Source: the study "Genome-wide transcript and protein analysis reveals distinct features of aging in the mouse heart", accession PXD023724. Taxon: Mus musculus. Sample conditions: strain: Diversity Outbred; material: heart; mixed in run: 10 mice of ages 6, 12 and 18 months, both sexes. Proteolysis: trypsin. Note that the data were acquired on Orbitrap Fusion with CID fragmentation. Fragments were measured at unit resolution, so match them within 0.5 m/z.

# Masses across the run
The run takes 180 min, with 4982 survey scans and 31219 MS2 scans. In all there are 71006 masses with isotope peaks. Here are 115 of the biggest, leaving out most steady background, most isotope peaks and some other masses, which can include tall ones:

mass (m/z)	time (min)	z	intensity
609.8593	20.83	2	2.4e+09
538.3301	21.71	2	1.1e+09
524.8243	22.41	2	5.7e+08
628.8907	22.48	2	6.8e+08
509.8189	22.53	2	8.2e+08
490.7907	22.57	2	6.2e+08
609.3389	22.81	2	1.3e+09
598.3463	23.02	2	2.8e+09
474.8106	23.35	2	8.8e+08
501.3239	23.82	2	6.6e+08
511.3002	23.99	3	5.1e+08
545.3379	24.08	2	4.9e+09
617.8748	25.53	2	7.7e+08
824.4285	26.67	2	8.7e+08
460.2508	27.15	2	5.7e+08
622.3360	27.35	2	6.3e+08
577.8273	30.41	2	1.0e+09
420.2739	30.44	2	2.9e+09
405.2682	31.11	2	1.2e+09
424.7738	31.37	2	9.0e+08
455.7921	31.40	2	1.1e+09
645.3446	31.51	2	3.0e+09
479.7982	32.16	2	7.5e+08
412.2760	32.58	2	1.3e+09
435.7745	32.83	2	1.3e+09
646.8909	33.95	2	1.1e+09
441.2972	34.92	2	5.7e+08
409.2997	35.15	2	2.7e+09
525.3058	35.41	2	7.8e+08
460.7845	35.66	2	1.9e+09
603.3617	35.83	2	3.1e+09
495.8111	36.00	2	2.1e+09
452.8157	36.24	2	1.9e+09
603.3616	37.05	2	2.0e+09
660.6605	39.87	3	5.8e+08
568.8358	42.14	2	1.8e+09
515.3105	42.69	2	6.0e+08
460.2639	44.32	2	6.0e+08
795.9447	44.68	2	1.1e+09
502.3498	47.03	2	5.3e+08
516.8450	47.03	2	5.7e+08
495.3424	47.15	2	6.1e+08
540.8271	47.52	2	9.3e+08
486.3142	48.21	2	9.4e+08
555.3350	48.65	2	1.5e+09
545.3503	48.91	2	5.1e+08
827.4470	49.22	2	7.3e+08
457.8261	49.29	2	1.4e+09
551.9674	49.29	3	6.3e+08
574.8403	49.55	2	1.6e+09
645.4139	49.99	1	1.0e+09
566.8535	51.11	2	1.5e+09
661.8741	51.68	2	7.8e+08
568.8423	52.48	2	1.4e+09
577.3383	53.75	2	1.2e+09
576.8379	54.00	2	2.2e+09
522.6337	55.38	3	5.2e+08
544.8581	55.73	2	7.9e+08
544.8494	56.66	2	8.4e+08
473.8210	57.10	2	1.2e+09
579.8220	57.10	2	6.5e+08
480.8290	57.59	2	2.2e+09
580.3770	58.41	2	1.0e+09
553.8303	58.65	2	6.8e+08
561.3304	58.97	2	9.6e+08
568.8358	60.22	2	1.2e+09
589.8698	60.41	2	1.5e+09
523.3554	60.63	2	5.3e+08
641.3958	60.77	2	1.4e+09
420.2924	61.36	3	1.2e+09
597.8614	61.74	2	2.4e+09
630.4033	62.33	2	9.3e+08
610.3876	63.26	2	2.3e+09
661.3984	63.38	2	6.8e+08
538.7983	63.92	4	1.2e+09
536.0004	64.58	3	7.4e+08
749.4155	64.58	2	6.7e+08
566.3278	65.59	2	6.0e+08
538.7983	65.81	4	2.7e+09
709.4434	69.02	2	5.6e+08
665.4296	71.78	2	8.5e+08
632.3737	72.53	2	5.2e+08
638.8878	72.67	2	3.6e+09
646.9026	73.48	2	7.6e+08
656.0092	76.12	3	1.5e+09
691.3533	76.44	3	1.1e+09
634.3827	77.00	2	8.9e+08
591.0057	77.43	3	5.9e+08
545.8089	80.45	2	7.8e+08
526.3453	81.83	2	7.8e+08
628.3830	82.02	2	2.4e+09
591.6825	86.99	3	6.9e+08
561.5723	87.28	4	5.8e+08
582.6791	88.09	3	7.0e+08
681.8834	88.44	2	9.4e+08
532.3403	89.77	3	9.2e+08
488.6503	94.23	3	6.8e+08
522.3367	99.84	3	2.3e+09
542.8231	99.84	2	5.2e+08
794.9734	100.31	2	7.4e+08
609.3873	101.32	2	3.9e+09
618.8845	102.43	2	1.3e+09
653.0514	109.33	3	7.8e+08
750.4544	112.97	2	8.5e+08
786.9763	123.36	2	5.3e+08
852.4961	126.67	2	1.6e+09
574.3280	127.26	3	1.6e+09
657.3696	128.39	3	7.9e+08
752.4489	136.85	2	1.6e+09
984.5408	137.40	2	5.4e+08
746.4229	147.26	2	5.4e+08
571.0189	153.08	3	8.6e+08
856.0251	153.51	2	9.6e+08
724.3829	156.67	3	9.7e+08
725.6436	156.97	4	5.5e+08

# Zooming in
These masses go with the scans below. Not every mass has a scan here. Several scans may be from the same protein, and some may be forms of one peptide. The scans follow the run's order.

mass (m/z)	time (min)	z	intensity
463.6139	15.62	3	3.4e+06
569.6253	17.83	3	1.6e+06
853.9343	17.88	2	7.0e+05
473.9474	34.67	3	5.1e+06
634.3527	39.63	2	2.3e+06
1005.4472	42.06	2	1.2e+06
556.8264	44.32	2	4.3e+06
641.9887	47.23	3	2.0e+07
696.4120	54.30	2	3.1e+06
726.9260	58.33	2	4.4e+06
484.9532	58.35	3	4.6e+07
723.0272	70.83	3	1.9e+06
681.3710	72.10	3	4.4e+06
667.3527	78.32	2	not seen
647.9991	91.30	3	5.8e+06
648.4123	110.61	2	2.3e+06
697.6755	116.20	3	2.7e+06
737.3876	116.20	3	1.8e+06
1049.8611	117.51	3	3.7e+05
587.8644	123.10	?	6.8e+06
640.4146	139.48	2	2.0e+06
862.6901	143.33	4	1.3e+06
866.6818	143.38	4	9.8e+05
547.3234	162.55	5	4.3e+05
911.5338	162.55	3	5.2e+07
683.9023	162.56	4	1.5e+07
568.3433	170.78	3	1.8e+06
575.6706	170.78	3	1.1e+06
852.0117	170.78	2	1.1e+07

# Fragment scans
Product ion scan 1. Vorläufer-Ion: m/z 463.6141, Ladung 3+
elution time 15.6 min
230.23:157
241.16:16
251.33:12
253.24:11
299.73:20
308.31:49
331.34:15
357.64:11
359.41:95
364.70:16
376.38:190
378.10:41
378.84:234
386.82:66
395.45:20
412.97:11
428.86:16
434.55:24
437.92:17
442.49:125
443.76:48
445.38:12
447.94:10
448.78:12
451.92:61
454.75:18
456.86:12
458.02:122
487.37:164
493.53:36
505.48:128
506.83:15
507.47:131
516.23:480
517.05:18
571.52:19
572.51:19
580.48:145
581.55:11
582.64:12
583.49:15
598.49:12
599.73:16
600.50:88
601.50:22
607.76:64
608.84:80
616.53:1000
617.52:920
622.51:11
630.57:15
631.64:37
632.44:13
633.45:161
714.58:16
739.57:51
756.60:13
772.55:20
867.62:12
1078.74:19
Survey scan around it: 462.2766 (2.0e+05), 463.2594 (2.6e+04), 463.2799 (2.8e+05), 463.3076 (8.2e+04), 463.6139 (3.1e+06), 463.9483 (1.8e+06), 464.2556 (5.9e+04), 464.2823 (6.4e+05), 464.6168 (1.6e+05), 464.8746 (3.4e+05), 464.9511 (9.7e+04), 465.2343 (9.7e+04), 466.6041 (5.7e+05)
Labelled peaks: 376.38 = y1 +K[+229.1629] | 505.48 = y2 +E | 633.45 = y3 +Q | 451.92 = y5(2+) +LR | 516.23 = y6(2+) +Q | 487.37 = b2 +[+229.1629]-EQ | 600.50 = b3 +L | 756.60 = b4 +R | 378.84 = b4(2+) | 507.47 = b6(2+) +QE | 616.53 = y3-NH3 | 772.55 = y4-NH3 | 739.57 = b4-NH3 | 359.41 = b1 or y1-NH3 | 458.02 = parent-H2O(3+) | 601.50 = b3 M+1
Sequence: [+229.1629]-EQLRQEK[+229.1629]
Assignment confidence: very high
Source protein: Plectin (Plec, Q9QXS1)

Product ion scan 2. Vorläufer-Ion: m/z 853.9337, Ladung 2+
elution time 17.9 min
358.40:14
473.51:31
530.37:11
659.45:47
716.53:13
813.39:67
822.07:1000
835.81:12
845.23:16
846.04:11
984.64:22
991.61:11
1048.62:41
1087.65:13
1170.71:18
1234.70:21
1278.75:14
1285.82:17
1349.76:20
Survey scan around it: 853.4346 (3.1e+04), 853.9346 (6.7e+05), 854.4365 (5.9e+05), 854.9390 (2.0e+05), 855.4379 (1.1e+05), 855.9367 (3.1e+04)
Labelled peaks: 473.51 = y2 +PK[+229.1629] | 1048.62 = y7 | 1349.76 = y10 +ATE | 659.45 = b4 | 813.39 = b6 +GP | 1087.65 = b8 +C[+57.0215]N | 1234.70 = b9 +M[+15.9949]
Sequence: [+229.1629]-QATEGPC[+57.0215]NM[+15.9949]PK[+229.1629]
Assignment confidence: very high
Source protein: Enoyl-CoA delta isomerase 2 (Eci2, Q9WUR2)

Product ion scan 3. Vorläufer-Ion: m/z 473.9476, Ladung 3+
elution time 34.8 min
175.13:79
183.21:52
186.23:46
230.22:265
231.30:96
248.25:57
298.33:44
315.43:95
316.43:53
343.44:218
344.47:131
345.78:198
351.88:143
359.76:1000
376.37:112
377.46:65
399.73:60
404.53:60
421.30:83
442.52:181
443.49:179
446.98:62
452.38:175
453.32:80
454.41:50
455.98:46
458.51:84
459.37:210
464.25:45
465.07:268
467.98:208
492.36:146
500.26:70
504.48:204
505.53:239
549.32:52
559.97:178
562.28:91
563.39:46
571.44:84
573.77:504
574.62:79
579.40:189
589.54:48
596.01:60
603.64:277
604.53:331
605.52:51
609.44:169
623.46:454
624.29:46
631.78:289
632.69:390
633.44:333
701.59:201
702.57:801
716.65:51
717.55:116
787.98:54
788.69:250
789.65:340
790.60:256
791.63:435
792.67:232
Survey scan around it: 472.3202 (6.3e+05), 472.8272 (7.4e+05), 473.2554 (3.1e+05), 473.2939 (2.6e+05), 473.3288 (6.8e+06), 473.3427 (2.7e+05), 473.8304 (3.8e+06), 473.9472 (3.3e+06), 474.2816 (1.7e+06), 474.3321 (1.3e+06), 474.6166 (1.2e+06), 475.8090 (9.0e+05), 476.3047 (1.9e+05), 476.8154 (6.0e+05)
Labelled peaks: 175.13 = y1 +R | 421.30 = y3 +FV | 492.36 = y4 +A | 702.57 = y6 +PI | 351.88 = y6(2+) | 458.51 = y8(2+) +GR | 562.28 = b4 | 359.76 = b5(2+) +R | 465.07 = b7(2+) +PI | 573.77 = b9(2+) +AF | 623.46 = b10(2+) +V | 467.98 = parent-H2O(3+)
Sequence: [+229.1629]-SSTGRPIAFVR
Assignment confidence: very high
Source protein: SRA stem-loop-interacting RNA-binding protein, mitochondrial (Slirp, Q9D8T7)

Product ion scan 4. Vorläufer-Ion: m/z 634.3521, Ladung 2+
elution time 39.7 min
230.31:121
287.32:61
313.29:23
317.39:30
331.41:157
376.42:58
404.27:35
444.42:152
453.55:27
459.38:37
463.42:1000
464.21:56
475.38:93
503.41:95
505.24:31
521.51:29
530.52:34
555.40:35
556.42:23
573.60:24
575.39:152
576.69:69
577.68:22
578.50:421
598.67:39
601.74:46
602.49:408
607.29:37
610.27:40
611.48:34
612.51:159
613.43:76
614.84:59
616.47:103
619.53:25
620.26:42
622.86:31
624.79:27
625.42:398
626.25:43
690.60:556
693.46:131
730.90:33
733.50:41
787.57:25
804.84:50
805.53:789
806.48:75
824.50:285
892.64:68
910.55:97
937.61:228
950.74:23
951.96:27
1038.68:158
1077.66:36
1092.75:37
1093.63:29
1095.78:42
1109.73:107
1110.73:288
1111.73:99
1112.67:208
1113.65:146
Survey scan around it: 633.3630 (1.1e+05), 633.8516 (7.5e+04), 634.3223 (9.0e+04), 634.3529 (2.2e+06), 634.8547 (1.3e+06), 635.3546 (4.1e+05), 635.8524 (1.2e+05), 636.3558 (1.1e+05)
Labelled peaks: 376.42 = y1 +K[+229.1629] | 463.42 = y2 +S | 578.50 = y3 +D | 693.46 = y4 +D | 824.50 = y5 +M | 937.61 = y6 +I | 331.41 = b1 +[+229.1629]-T | 444.42 = b2 +I | 575.39 = b3 +M | 690.60 = b4 +D | 805.53 = b5 +D | 892.64 = b6 +S | 787.57 = b5-H2O | 625.42 = parent-H2O(2+)
Sequence: [+229.1629]-TIMDDSK[+229.1629]
Assignment confidence: very high
Source protein: Neuropilin-1 (Nrp1, P97333)

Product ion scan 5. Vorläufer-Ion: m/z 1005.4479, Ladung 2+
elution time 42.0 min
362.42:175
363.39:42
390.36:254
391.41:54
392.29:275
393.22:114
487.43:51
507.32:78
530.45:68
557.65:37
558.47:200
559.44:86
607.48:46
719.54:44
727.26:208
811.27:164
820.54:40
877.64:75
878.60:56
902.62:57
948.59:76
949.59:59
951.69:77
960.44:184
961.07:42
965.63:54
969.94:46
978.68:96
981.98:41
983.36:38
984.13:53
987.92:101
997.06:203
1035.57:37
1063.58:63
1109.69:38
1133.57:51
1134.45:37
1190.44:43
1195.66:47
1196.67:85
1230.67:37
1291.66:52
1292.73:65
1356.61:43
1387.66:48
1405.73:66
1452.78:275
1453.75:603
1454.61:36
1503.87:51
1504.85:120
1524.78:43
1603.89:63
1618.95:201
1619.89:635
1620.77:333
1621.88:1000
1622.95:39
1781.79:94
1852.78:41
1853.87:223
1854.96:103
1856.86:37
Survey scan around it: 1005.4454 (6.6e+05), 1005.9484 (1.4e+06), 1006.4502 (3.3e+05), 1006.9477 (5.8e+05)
Labelled peaks: 392.29 = y3 +C[+57.0215]GR | 507.32 = y4 +D | 719.54 = y6 +LV | 820.54 = y7 +T | 877.64 = y8 +G | 948.59 = y9 +A | 1195.66 = y11 +SC[+57.0215] | 1452.78 = y13 +PC[+57.0215] | 727.26 = y13(2+) | 811.27 = y15(2+) +PA | 390.36 = b1 +[+229.1629]-C[+57.0215] | 487.43 = b2 +P | 558.47 = b3 +A | 902.62 = b6 +PC[+57.0215]S | 1133.57 = b8 +C[+57.0215]A | 1291.66 = b10 +GT | 1503.87 = b12 +LV | 1618.95 = b13 +D | 1603.89 = y15-NH3 | 362.42 = a1 | 530.45 = a3 | 391.41 = b1 M+1 | 559.44 = b3 M+1 | 949.59 = y9 M+1 | 1134.45 = b8 M+1
Sequence: [+229.1629]-C[+57.0215]PAPC[+57.0215]SC[+57.0215]AGTLVDC[+57.0215]GR
Assignment confidence: very high
Source protein: Platelet glycoprotein Ib beta chain (Gp1bb, P56400)

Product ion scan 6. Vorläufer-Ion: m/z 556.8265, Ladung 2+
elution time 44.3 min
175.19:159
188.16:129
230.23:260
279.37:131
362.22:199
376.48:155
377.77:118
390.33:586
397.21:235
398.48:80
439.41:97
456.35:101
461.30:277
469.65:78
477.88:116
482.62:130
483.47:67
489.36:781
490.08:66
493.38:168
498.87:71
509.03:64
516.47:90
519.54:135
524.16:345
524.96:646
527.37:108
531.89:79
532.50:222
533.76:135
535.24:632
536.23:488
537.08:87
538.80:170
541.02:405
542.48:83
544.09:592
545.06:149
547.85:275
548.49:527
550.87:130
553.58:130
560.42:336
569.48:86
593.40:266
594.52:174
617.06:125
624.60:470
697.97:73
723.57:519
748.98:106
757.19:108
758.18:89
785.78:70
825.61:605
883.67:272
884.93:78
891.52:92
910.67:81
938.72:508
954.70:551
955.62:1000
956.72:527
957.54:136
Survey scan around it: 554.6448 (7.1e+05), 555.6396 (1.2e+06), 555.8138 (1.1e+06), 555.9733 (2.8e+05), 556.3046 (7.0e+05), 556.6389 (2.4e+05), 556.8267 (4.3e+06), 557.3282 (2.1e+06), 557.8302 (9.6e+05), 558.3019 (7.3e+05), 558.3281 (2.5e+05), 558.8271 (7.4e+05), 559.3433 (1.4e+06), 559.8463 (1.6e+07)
Labelled peaks: 175.19 = y1 +R | 456.35 = y4 +PAL | 553.58 = y5 +P | 624.60 = y6 +A | 723.57 = y7 +V | 390.33 = b1 +[+229.1629]-C[+57.0215] | 489.36 = b2 +V | 560.42 = b3 +A | 825.61 = b6 +PPA | 938.72 = b7 +L | 439.41 = y4-NH3 | 542.48 = b3-H2O | 461.30 = a2 | 532.50 = a3 | 910.67 = a7 | 547.85 = parent-H2O(2+)
Sequence: [+229.1629]-C[+57.0215]VAPPALR
Assignment confidence: very high
Source protein: Platelet glycoprotein Ib beta chain (Gp1bb, P56400)

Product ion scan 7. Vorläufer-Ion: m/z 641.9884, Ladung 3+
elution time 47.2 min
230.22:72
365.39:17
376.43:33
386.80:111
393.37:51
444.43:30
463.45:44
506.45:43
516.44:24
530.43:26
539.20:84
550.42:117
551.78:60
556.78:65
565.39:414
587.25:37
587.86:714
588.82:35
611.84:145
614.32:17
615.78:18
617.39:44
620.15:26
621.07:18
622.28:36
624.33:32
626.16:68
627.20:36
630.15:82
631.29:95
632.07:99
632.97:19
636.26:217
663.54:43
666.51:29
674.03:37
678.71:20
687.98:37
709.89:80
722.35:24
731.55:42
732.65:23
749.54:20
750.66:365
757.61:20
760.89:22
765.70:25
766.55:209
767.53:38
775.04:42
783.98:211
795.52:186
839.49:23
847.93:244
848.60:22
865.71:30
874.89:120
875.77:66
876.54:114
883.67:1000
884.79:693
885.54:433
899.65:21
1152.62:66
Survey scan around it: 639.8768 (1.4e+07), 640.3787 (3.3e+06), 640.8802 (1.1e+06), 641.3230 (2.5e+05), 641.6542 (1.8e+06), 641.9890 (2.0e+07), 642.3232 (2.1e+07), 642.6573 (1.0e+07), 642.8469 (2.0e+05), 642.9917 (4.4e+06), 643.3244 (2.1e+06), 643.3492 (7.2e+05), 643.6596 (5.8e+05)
Labelled peaks: no assignments
Sequence: not identified

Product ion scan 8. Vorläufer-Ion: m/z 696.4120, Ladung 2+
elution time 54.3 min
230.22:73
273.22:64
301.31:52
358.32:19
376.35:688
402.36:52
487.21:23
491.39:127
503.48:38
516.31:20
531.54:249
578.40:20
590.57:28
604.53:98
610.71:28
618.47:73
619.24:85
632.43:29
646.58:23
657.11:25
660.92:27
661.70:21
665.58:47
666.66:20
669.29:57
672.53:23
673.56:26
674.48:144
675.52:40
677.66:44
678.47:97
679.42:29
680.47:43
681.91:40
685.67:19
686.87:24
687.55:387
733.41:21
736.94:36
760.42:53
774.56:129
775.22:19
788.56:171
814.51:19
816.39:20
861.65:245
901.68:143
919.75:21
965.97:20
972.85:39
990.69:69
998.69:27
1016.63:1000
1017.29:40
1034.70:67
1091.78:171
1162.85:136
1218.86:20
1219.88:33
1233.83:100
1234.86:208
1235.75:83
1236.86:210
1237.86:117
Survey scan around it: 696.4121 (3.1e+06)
Labelled peaks: 376.35 = y1 +K[+229.1629] | 491.39 = y2 +D | 604.53 = y3 +L | 774.56 = y5 +GI | 861.65 = y6 +S | 990.69 = y7 +E | 1091.78 = y8 +T | 301.31 = b1 +[+229.1629]-A | 402.36 = b2 +T | 531.54 = b3 +E | 618.47 = b4 +S | 788.56 = b6 +GI | 901.68 = b7 +L | 1016.63 = b8 +D | 358.32 = y1-H2O | 998.69 = b8-H2O | 503.48 = a3 | 687.55 = parent-H2O(2+)
Sequence: [+229.1629]-ATESGILDK[+229.1629]
Assignment confidence: very high
Source protein: Microtubule-actin cross-linking factor 1, isoforms 1/2/3/4 (Macf1, Q9QXZ0)

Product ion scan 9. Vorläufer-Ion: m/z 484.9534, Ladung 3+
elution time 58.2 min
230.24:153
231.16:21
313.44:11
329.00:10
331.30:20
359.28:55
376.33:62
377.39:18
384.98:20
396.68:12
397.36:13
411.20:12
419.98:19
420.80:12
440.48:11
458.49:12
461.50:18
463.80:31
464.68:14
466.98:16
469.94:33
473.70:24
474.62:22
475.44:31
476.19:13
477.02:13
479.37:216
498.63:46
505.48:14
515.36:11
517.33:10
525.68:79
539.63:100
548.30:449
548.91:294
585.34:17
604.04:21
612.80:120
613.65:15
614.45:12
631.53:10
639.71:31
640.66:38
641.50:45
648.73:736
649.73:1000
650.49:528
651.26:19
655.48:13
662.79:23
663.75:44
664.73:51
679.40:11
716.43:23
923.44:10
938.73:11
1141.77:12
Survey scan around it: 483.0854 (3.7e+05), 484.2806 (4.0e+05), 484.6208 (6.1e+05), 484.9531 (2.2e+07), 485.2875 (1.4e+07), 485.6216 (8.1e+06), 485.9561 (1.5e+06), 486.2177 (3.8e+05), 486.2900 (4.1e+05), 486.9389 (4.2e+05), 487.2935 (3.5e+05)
Labelled peaks: 376.33 = y1 +K[+229.1629] | 469.94 = y6(2+) | 498.63 = y7(2+) +G | 548.30 = y8(2+) +V | 463.80 = b7(2+) | 539.63 = b8(2+) +E[+21.9819] | 479.37 = parent-H2O(3+) | 377.39 = y1 M+1
Sequence: [+229.1629]-EVGVALQEK[+229.1629] with a sodium ion in place of a proton (+21.982 Da); the site is not settled
Assignment confidence: high
Source protein: Aldo-keto reductase family 1 member B1 (Akr1b1, P45376)

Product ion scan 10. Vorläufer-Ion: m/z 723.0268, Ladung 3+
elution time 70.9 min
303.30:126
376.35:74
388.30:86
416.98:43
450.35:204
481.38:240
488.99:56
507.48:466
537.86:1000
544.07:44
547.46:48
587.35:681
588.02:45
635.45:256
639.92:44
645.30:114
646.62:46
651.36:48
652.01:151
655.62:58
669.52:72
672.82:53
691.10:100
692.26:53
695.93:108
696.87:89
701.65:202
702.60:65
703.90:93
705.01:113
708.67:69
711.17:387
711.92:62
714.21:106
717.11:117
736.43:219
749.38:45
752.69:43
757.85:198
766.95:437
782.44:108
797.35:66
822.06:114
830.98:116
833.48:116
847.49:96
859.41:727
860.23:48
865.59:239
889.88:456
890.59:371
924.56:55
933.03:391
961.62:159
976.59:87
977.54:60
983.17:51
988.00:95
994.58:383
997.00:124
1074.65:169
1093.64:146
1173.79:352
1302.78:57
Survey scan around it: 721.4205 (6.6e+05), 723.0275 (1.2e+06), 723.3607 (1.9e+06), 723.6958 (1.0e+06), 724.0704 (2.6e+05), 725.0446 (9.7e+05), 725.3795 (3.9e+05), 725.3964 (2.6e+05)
Labelled peaks: 303.30 = y2 +QR | 450.35 = y3 +F | 507.48 = y4 +G | 635.45 = y5 +Q | 736.43 = y6 +T | 865.59 = y7 +E | 994.58 = y8 +E | 1093.64 = y9 +V | 547.46 = y9(2+) | 833.48 = b5 | 961.62 = b6 +Q | 481.38 = b6(2+) | 1074.65 = b7 +L | 537.86 = b7(2+) | 1173.79 = b8 +V | 587.35 = b8(2+) | 1302.78 = b9 +E | 652.01 = b9(2+) | 766.95 = b11(2+) +ET | 830.98 = b12(2+) +Q | 859.41 = b13(2+) +G | 933.03 = b14(2+) +F | 997.00 = b15(2+) +Q | 847.49 = y7-H2O | 976.59 = y8-H2O | 488.99 = y8-H2O(2+) | 822.06 = b12-H2O(2+) | 988.00 = b15-H2O(2+)
Sequence: [+229.1629]-EQM[+15.9949]AQQLVEETQGFQR
Assignment confidence: very high
Source protein: Plectin (Plec, Q9QXS1)

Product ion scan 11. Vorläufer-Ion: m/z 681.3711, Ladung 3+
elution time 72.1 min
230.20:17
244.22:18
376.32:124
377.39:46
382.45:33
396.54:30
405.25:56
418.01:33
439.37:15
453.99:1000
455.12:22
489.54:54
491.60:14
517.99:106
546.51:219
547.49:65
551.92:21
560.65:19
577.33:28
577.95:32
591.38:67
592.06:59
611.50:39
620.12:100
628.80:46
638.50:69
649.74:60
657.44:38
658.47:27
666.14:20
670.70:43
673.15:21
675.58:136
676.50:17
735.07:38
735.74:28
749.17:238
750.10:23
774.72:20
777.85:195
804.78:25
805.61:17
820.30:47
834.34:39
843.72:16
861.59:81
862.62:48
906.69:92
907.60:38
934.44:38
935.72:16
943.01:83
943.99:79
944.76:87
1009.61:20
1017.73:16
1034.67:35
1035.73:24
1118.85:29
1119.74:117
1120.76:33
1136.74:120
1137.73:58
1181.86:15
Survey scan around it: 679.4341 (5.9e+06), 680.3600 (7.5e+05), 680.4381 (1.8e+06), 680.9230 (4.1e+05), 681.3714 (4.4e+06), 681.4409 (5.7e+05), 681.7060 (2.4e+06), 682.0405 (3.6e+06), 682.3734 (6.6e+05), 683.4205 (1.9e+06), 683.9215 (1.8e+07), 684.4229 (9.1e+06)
Labelled peaks: 376.32 = y1 +K[+229.1629] | 489.54 = y2 +L | 546.51 = y3 +G | 675.58 = y4 +E | 861.59 = y6 +GE | 1136.74 = y8 +QF | 396.54 = b4(2+) | 906.69 = b5 +D | 453.99 = b5(2+) | 1034.67 = b6 +Q | 517.99 = b6(2+) | 591.38 = b7(2+) +F | 620.12 = b8(2+) +G | 749.17 = b10(2+) +EE | 777.85 = b11(2+) +G | 657.44 = y4-H2O | 1119.74 = y8-NH3 | 547.49 = y3 M+1 | 676.50 = y4 M+1 | 862.62 = y6 M+1 | 907.60 = b5 M+1 | 1035.73 = b6 M+1 | 1120.76 = y8-NH3 M+1 | 1137.73 = y8 M+1
Sequence: [+229.1629]-REIYDQFGEEGLK[+229.1629]
Assignment confidence: very high
Source protein: DnaJ homolog subfamily B member 4 (Dnajb4, Q9D832)

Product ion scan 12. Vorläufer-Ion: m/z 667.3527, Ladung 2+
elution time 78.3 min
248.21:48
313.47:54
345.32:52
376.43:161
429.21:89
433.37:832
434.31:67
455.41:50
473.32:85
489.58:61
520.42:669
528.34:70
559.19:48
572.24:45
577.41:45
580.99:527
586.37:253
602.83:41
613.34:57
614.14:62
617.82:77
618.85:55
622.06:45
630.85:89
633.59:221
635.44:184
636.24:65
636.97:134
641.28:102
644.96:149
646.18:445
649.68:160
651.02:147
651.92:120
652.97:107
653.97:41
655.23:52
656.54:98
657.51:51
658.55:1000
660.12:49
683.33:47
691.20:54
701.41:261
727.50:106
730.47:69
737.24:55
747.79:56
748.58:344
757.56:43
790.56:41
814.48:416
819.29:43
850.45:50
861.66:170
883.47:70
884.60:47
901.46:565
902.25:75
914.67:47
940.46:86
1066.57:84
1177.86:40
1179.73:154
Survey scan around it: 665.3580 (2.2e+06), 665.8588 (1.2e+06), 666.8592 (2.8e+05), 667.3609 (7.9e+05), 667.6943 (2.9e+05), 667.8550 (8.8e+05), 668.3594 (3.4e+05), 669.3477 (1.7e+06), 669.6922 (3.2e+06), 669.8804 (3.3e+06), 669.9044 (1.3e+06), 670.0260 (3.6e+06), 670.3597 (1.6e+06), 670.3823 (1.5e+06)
Labelled peaks: 376.43 = y1 +K[+229.1629] | 433.37 = y2 +G | 520.42 = y3 +S | 633.59 = y4 +L | 748.58 = y5 +D | 861.66 = y6 +L | 580.99 = y9(2+) +NGQ | 345.32 = b3 +[+42.0106]-MNG | 473.32 = b4 +Q | 586.37 = b5 +L | 701.41 = b6 +D | 814.48 = b7 +L | 901.46 = b8 +S | 730.47 = y5-H2O | 455.41 = b4-H2O | 683.33 = b6-H2O | 883.47 = b8-H2O | 940.46 = b9-H2O | 658.55 = parent-H2O(2+) | 434.31 = y2 M+1
Sequence: [+42.0106]-MNGQLDLSGK[+229.1629]
Assignment confidence: very high
Source protein: TFG protein (Tfg, Q9Z1A1)

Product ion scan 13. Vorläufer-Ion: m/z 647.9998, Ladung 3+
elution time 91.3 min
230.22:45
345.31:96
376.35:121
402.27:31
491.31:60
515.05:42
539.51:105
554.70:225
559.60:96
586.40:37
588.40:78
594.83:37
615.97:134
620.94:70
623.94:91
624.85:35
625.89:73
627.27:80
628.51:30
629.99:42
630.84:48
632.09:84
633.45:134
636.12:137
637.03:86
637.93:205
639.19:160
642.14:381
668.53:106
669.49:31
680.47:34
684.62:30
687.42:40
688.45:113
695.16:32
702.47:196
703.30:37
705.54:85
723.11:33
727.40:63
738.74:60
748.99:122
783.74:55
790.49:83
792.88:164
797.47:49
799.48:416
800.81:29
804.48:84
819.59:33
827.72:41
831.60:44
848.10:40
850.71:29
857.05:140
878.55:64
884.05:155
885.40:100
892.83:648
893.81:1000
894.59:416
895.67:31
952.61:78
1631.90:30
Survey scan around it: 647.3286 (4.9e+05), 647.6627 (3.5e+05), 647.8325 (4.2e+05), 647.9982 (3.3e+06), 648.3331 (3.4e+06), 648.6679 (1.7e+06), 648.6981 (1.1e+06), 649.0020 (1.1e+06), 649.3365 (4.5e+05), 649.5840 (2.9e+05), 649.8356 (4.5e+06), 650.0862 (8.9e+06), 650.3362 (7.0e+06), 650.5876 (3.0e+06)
Labelled peaks: no assignments
Sequence: unassigned

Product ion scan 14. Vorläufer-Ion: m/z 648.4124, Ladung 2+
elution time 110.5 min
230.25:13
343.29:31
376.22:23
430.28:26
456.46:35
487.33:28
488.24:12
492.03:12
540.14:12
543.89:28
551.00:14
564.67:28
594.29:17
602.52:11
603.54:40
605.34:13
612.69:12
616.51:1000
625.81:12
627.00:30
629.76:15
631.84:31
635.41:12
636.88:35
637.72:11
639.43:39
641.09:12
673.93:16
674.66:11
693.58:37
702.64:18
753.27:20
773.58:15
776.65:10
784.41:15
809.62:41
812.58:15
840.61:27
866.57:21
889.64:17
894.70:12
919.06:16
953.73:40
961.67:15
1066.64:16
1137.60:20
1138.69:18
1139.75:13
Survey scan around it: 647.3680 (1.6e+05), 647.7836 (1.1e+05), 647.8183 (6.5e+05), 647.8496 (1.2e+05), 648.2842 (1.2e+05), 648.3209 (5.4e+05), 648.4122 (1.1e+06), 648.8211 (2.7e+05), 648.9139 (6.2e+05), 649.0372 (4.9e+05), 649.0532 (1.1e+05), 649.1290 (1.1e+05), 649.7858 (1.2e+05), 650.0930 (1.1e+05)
Labelled peaks: 376.22 = y1 +K[+229.1629] | 693.58 = y4 +VAM[+15.9949] | 840.61 = y5 +F | 953.73 = y6 +I | 343.29 = b1 +[+229.1629]-L | 456.46 = b2 +I | 603.54 = b3 +F | 639.43 = parent-H2O(2+)
Sequence: [+229.1629]-LIFVAM[+15.9949]K[+229.1629]
Assignment confidence: high
Source protein: Trimeric intracellular cation channel type A (Tmem38a, Q3TMP8)

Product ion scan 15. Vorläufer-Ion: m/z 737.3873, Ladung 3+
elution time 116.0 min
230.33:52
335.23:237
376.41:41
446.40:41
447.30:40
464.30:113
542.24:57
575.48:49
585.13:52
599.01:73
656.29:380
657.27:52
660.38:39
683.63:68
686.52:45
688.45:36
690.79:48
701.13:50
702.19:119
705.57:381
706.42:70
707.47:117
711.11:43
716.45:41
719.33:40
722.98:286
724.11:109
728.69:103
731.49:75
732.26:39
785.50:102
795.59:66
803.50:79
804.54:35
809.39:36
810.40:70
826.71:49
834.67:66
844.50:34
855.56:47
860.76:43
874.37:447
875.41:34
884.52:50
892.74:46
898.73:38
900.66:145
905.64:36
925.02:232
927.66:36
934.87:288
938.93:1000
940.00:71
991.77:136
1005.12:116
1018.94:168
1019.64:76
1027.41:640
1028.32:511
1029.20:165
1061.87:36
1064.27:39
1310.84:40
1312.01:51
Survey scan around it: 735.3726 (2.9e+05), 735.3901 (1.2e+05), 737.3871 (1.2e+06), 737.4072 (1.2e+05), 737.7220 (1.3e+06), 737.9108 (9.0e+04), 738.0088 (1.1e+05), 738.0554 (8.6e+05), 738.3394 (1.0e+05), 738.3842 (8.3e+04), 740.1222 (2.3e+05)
Labelled peaks: no assignments
Sequence: unidentified

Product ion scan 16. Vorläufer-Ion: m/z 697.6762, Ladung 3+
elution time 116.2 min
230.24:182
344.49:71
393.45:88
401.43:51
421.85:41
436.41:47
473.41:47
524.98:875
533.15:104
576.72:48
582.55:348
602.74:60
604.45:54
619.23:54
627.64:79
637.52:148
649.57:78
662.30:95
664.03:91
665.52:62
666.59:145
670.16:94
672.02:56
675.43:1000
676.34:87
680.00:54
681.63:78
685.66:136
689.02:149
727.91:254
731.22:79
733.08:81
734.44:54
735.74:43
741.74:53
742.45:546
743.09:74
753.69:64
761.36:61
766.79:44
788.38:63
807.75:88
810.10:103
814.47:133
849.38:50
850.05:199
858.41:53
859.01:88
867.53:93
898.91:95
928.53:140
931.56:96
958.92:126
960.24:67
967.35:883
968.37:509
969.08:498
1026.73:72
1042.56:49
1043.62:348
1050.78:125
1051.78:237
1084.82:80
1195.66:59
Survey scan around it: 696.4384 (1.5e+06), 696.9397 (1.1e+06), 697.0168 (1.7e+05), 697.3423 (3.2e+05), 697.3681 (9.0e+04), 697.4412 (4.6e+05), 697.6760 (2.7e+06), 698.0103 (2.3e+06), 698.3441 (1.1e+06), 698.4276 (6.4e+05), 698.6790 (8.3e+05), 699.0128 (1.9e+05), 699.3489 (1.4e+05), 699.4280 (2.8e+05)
Labelled peaks: 637.52 = y3 +FNK[+229.1629] | 1026.73 = y6 +FIE | 582.55 = y7(2+) +D[+21.9819] | 675.43 = y9(2+) +GE | 733.08 = y10(2+) +D | 814.47 = y11(2+) +Y | 850.05 = y12(2+) +A | 393.45 = b1 +[+229.1629]-Y | 742.45 = b4 +AYD | 928.53 = b6 +GE | 533.15 = b7(2+) +D[+21.9819] | 727.91 = b10(2+) +FIE | 858.41 = b12(2+) +FN | 473.41 = y2-NH3 | 666.59 = y9-H2O(2+) | 436.41 = a2
Sequence: [+229.1629]-YAYDGEDFIEFNK[+229.1629] with a sodium ion in place of a proton (+21.982 Da); the site is not settled
Assignment confidence: high
Source protein: Zinc-alpha-2-glycoprotein (Azgp1, Q64726)

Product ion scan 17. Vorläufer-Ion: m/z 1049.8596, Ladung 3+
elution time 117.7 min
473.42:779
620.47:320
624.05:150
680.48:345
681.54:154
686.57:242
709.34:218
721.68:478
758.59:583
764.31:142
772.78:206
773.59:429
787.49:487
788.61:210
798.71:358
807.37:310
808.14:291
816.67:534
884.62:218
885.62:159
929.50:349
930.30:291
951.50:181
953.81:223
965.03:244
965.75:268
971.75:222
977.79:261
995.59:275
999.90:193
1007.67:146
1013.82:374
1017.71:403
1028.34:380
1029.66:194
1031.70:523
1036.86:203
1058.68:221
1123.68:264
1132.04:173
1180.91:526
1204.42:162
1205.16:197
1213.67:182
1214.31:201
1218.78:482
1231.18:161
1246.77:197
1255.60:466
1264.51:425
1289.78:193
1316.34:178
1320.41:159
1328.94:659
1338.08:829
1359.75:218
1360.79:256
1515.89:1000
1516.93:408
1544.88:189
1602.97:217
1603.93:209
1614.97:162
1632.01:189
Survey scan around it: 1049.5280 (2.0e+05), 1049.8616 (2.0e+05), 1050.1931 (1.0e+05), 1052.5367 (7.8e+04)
Labelled peaks: 473.42 = y2 +PK[+229.1629] | 620.47 = y3 +F | 721.68 = y4 +T | 971.75 = y6 +SY | 1218.78 = y8 +C[+57.0215]S | 1289.78 = y9 +A | 1515.89 = y11 +PE | 758.59 = y11(2+) | 1602.97 = y12 +S | 1180.91 = y19(2+) | 1231.18 = y20(2+) +T | 686.57 = b4 | 787.49 = b5 +T | 1031.70 = b7 +PF | 1246.77 = b9 +SQ | 624.05 = b9(2+) | 1359.75 = b10 +L | 680.48 = b10(2+) | 709.34 = b11(2+) +G | 1544.88 = b12 +Q | 1632.01 = b13 +S | 816.67 = b13(2+) | 929.50 = b15(2+) +PE | 965.03 = b16(2+) +A | 1213.67 = b20(2+) | 1264.51 = b21(2+) +T | 1338.08 = b22(2+) +F | 764.31 = b12-H2O(2+) | 1328.94 = b22-H2O(2+) | 884.62 = y5 or b6 | 1058.68 = y7 or y17(2+) | 1132.04 = y18(2+) or b19(2+) | 788.61 = b5 M+1 | 1516.93 = y11 M+1 | 1603.93 = y12 M+1
Sequence: [+229.1629]-ATFHTPFSQLGQSPEAC[+57.0215]SSYTFPK[+229.1629] as its M+1 isotope
Assignment confidence: high
Source protein: Enoyl-CoA delta isomerase 2 (Eci2, Q9WUR2)

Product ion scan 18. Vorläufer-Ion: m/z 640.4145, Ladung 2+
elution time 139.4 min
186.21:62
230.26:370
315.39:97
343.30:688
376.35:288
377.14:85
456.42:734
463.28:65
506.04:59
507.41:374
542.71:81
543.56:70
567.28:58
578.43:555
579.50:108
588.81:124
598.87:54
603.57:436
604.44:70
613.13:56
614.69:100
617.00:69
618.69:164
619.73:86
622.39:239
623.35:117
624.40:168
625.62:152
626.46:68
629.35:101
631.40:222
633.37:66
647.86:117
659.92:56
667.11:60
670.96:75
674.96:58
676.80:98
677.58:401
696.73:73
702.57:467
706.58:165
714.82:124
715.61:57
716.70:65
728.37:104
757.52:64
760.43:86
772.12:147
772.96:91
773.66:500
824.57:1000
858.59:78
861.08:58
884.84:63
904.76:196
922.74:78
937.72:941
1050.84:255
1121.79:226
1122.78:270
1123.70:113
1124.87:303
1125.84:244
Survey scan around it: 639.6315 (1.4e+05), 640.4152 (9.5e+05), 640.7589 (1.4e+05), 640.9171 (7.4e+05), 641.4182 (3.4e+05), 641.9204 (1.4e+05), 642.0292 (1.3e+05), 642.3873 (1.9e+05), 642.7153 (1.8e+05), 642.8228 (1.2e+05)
Compared with scan 14, this peptide measures about 16.00 Da lighter. Recurring here: scan 14's b1, b2, b3 and y1. Shifted by that mass: scan 14's y4 to 677.58, y5 to 824.57, y6 to 937.72.
Labelled peaks: 376.35 = y1 +K[+229.1629] | 507.41 = y2 +M | 578.43 = y3 +A | 677.58 = y4 +V | 824.57 = y5 +F | 937.72 = y6 +I | 343.30 = b1 +[+229.1629]-L | 456.42 = b2 +I | 603.57 = b3 +F | 702.57 = b4 +V | 773.66 = b5 +A | 904.76 = b6 +M | 315.39 = a1 | 631.40 = parent-H2O(2+) | 579.50 = y3 M+1 | 604.44 = b3 M+1
Sequence: [+229.1629]-LIFVAMK[+229.1629]
Assignment confidence: very high
Source protein: Trimeric intracellular cation channel type A (Tmem38a, Q3TMP8)

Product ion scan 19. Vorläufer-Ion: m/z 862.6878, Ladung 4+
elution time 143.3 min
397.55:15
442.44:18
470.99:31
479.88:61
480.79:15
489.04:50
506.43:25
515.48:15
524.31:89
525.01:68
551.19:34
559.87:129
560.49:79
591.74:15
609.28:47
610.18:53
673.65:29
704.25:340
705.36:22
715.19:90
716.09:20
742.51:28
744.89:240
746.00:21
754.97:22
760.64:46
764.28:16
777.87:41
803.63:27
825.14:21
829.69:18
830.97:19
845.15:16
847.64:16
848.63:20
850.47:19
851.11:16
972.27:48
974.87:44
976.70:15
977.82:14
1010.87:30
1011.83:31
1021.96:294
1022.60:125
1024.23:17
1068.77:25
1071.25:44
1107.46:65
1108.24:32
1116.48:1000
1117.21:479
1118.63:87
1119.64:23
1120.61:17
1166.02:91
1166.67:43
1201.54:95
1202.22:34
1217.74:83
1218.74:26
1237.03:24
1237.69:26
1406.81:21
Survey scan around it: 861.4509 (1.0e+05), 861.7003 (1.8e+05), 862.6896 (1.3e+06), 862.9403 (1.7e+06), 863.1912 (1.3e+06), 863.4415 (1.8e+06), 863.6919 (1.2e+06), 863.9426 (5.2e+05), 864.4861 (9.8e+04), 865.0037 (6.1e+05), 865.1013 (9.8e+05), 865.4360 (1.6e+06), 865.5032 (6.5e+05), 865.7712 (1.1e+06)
Labelled peaks: 715.19 = y13(2+) | 974.87 = y17(2+) | 1116.48 = y20(2+) +PSV | 1166.02 = y21(2+) +V | 1201.54 = y22(2+) +A | 1237.03 = y23(2+) +A | 760.64 = b6 | 524.31 = b9(2+) +SEA | 1118.63 = b10 +A | 559.87 = b10(2+) | 1217.74 = b11 +V | 1010.87 = b18(2+) | 742.51 = b6-H2O | 1218.74 = b11 M+1
Sequence: [+229.1629]-VLSGSSSEAAVPSVC[+57.0215]FLVPPPNQEAQEAVAR + a sodium ion in place of a proton (+21.982 Da) (site open)
Assignment confidence: low
Source protein: Plectin (Plec, Q9QXS1), if the peptide is right

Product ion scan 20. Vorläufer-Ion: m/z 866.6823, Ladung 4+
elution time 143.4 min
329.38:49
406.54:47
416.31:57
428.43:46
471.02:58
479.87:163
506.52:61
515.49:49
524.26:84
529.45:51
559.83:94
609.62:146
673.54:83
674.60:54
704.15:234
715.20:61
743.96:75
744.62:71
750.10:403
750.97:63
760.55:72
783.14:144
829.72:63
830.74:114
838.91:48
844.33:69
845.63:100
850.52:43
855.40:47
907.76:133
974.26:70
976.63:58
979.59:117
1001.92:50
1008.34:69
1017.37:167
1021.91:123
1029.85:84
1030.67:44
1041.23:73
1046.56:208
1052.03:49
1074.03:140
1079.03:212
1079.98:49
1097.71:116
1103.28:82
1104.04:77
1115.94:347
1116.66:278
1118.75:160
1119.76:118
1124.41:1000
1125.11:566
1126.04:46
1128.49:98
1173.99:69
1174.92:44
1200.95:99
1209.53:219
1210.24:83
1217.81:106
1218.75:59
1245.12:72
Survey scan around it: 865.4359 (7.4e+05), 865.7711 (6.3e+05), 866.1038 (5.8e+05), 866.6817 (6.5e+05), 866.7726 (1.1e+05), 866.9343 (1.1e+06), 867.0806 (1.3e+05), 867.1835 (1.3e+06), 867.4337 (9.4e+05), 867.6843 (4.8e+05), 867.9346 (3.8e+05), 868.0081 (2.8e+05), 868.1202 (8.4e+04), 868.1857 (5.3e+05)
Labelled peaks: 416.31 = y4 | 1124.41 = y20(2+) | 1209.53 = y22(2+) +AV | 329.38 = b1 +[+229.1629]-V | 529.45 = b3 +LS | 760.55 = b6 +GSS | 976.63 = b8 +SE | 1118.75 = b10 +AA | 559.83 = b10(2+) | 1217.81 = b11 +V | 830.74 = b15(2+) | 673.54 = b5 or y6 | 1119.76 = b10 M+1 | 1218.75 = b11 M+1
Sequence: [+229.1629]-VLSGSSSEAAVPSVC[+57.0215]FLVPPPNQEAQEAVAR with a calcium ion in place of two protons (+37.947 Da); the site is not settled
Assignment confidence: low
Source protein: Plectin (Plec, Q9QXS1), if the peptide is right

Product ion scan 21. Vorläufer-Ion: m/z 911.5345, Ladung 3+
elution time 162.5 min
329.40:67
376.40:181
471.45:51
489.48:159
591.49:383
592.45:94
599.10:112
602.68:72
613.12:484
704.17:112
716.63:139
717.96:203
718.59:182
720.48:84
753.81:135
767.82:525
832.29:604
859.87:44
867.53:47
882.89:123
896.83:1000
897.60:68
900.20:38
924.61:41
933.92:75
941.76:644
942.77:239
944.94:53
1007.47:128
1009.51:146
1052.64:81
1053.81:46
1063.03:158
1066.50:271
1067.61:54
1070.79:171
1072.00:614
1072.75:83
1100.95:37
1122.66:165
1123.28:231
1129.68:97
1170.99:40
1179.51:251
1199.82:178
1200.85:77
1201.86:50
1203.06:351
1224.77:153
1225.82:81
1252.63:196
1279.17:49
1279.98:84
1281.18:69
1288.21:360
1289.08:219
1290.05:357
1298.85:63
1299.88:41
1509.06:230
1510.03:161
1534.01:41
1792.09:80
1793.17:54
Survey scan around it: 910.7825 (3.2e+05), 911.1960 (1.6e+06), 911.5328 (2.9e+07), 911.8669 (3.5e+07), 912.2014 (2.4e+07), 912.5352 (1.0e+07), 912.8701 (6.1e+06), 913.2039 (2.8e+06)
Labelled peaks: 376.40 = y1 +K[+229.1629] | 489.48 = y2 +I | 602.68 = y3 +L | 716.63 = y4 +N | 941.76 = y6 +PQ | 1070.79 = y7 +E | 1199.82 = y8 +E | 1298.85 = y9 +V | 1509.06 = y11 +PL | 933.92 = y12(2+) +K[+229.1629] | 1007.47 = y13(2+) +F | 1072.00 = y14(2+) +E | 1203.06 = y16(2+) +FD | 329.40 = b1 +[+229.1629]-V | 591.49 = b3 +FD | 720.48 = b4 +E | 867.53 = b5 +F | 1224.77 = b6 +K[+229.1629] | 613.12 = b6(2+) | 717.96 = b8(2+) +PL | 1534.01 = b9 +V | 767.82 = b9(2+) | 832.29 = b10(2+) +E | 1792.09 = b11 +E | 896.83 = b11(2+) | 1009.51 = b13(2+) +PQ | 1066.50 = b14(2+) +N | 1122.66 = b15(2+) +L | 1179.51 = b16(2+) +I | 592.45 = b3 M+1 | 942.77 = y6 M+1 | 1200.85 = y8 M+1 | 1225.82 = b6 M+1 | 1299.88 = y9 M+1 | 1510.03 = y11 M+1 | 1793.17 = b11 M+1
Sequence: [+229.1629]-VFDEFK[+229.1629]PLVEEPQNLIK[+229.1629]
Assignment confidence: very high
Source protein: Albumin (ALB, P02768, Homo sapiens), a common contaminant

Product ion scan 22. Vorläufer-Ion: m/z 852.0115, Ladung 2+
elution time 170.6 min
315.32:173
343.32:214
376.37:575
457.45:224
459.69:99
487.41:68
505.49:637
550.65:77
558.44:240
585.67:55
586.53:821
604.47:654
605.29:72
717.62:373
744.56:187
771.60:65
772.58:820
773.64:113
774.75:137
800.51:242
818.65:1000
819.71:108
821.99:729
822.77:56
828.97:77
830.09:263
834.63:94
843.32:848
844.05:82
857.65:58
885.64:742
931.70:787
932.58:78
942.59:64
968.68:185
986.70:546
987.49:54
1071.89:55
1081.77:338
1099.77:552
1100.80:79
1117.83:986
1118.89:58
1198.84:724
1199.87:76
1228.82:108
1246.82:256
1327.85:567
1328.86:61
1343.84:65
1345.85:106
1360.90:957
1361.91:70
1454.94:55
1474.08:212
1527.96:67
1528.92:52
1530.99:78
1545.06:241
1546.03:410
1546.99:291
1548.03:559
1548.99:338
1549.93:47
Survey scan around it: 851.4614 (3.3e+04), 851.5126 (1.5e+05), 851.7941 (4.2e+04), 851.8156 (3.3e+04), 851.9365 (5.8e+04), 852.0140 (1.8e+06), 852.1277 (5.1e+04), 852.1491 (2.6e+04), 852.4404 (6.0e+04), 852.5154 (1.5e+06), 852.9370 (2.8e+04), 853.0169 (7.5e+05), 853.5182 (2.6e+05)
Labelled peaks: 376.37 = y1 +K[+229.1629] | 505.49 = y2 +E | 604.47 = y3 +V | 717.62 = y4 +L | 818.65 = y5 +T | 931.70 = y6 +L | 1117.83 = y7 +W | 1246.82 = y8 +E | 1360.90 = y9 +N | 343.32 = b1 +[+229.1629]-I | 457.45 = b2 +N | 586.53 = b3 +E | 772.58 = b4 +W | 885.64 = b5 +L | 986.70 = b6 +T | 1099.77 = b7 +L | 1198.84 = b8 +V | 1327.85 = b9 +E | 487.41 = y2-H2O | 1228.82 = y8-H2O | 1343.84 = y9-NH3 | 968.68 = b6-H2O | 1081.77 = b7-H2O | 315.32 = a1 | 558.44 = a3 | 744.56 = a4 | 857.65 = a5 | 843.32 = parent-H2O(2+) | 605.29 = y3 M+1 | 773.64 = b4 M+1 | 819.71 = y5 M+1 | 932.58 = y6 M+1 | 1118.89 = y7 M+1 | 1199.87 = b8 M+1 | 1328.86 = b9 M+1 | 1361.91 = y9 M+1
Sequence: [+229.1629]-INEWLTLVEK[+229.1629]
Assignment confidence: very high
Source protein: Cytoplasmic dynein 1 heavy chain 1 (Dync1h1, Q9JHU4)

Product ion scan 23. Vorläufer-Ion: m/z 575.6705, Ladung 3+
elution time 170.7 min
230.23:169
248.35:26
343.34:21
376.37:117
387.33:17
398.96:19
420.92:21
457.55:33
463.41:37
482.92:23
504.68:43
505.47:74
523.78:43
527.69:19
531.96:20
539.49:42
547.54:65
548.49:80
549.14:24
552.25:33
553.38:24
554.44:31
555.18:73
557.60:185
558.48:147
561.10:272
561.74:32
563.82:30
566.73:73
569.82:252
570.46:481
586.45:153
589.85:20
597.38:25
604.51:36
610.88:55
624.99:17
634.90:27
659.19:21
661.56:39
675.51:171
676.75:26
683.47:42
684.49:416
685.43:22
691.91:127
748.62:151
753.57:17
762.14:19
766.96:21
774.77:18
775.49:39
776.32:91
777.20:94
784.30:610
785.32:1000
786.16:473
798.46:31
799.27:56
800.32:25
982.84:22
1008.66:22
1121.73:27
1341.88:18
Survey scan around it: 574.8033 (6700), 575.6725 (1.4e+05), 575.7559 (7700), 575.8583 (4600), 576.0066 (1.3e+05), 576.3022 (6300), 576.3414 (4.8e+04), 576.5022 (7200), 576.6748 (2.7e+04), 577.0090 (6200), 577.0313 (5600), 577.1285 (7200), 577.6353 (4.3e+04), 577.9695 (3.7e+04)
Labelled peaks: no assignments
Sequence: unknown

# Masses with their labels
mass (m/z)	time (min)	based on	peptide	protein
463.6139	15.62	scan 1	[+229.1629]-EQLRQEK[+229.1629]	Plec
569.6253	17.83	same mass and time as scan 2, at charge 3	[+229.1629]-QATEGPC[+57.0215]NM[+15.9949]PK[+229.1629]	Eci2
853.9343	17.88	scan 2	[+229.1629]-QATEGPC[+57.0215]NM[+15.9949]PK[+229.1629]	Eci2
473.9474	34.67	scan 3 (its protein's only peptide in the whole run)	[+229.1629]-SSTGRPIAFVR	Slirp (rests on one peptide)
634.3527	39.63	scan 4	[+229.1629]-TIMDDSK[+229.1629]	Nrp1
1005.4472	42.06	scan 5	[+229.1629]-C[+57.0215]PAPC[+57.0215]SC[+57.0215]AGTLVDC[+57.0215]GR	Gp1bb
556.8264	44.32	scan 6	[+229.1629]-C[+57.0215]VAPPALR	Gp1bb
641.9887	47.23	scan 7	no label	-
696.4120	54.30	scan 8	[+229.1629]-ATESGILDK[+229.1629]	Macf1
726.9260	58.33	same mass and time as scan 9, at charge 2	[+229.1629]-EVGVALQEK[+229.1629] with a sodium ion in place of a proton (+21.982 Da) (unlocalised)	Akr1b1
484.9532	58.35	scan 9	[+229.1629]-EVGVALQEK[+229.1629] with a sodium ion in place of a proton (+21.982 Da) (unlocalised)	Akr1b1
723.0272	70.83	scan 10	[+229.1629]-EQM[+15.9949]AQQLVEETQGFQR	Plec
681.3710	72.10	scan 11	[+229.1629]-REIYDQFGEEGLK[+229.1629]	Dnajb4
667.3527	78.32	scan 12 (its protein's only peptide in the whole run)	[+42.0106]-MNGQLDLSGK[+229.1629]	Tfg (rests on one peptide)
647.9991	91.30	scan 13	no label	-
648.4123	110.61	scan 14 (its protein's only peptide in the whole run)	[+229.1629]-LIFVAM[+15.9949]K[+229.1629]	Tmem38a (rests on one peptide)
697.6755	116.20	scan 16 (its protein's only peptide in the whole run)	[+229.1629]-YAYDGEDFIEFNK[+229.1629] and a sodium ion in place of a proton (+21.982 Da), position not fixed by the fragments	Azgp1 (rests on one peptide)
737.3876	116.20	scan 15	no label	-
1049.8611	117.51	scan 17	[+229.1629]-ATFHTPFSQLGQSPEAC[+57.0215]SSYTFPK[+229.1629] as its M+1 isotope	Eci2
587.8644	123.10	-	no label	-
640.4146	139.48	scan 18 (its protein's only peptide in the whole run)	[+229.1629]-LIFVAMK[+229.1629]	Tmem38a (rests on one peptide)
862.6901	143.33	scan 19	[+229.1629]-VLSGSSSEAAVPSVC[+57.0215]FLVPPPNQEAQEAVAR and a sodium ion in place of a proton (+21.982 Da), position not fixed by the fragments (only a guess)	Plec, if the peptide is right
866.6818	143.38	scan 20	[+229.1629]-VLSGSSSEAAVPSVC[+57.0215]FLVPPPNQEAQEAVAR and a calcium ion in place of two protons (+37.947 Da), position not fixed by the fragments (only a guess)	Plec, if the peptide is right
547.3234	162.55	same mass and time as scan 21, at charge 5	[+229.1629]-VFDEFK[+229.1629]PLVEEPQNLIK[+229.1629]	ALB of Homo sapiens, a contaminant
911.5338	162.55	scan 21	[+229.1629]-VFDEFK[+229.1629]PLVEEPQNLIK[+229.1629]	ALB of Homo sapiens, a contaminant
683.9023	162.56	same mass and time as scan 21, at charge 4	[+229.1629]-VFDEFK[+229.1629]PLVEEPQNLIK[+229.1629]	ALB of Homo sapiens, a contaminant
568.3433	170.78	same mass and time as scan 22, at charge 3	[+229.1629]-INEWLTLVEK[+229.1629]	Dync1h1
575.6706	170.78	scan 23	no label	-
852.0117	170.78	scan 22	[+229.1629]-INEWLTLVEK[+229.1629]	Dync1h1

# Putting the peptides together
- Scans 1 and 10: 2 peptides of Plectin (Plec, Q9QXS1). These scans cover residues 1391-1397 and 2496-2511 of its 4691 residues. Scans 19 and 20 may belong here too.
- Scans 2 and 17: 2 peptides of Enoyl-CoA delta isomerase 2 (Eci2, Q9WUR2). These scans cover residues 69-79 and 263-286 of its 391 residues.
- Scans 5 and 6: 2 peptides of Platelet glycoprotein Ib beta chain (Gp1bb, P56400). These scans cover residues 26-41 and 118-125 of its 206 residues.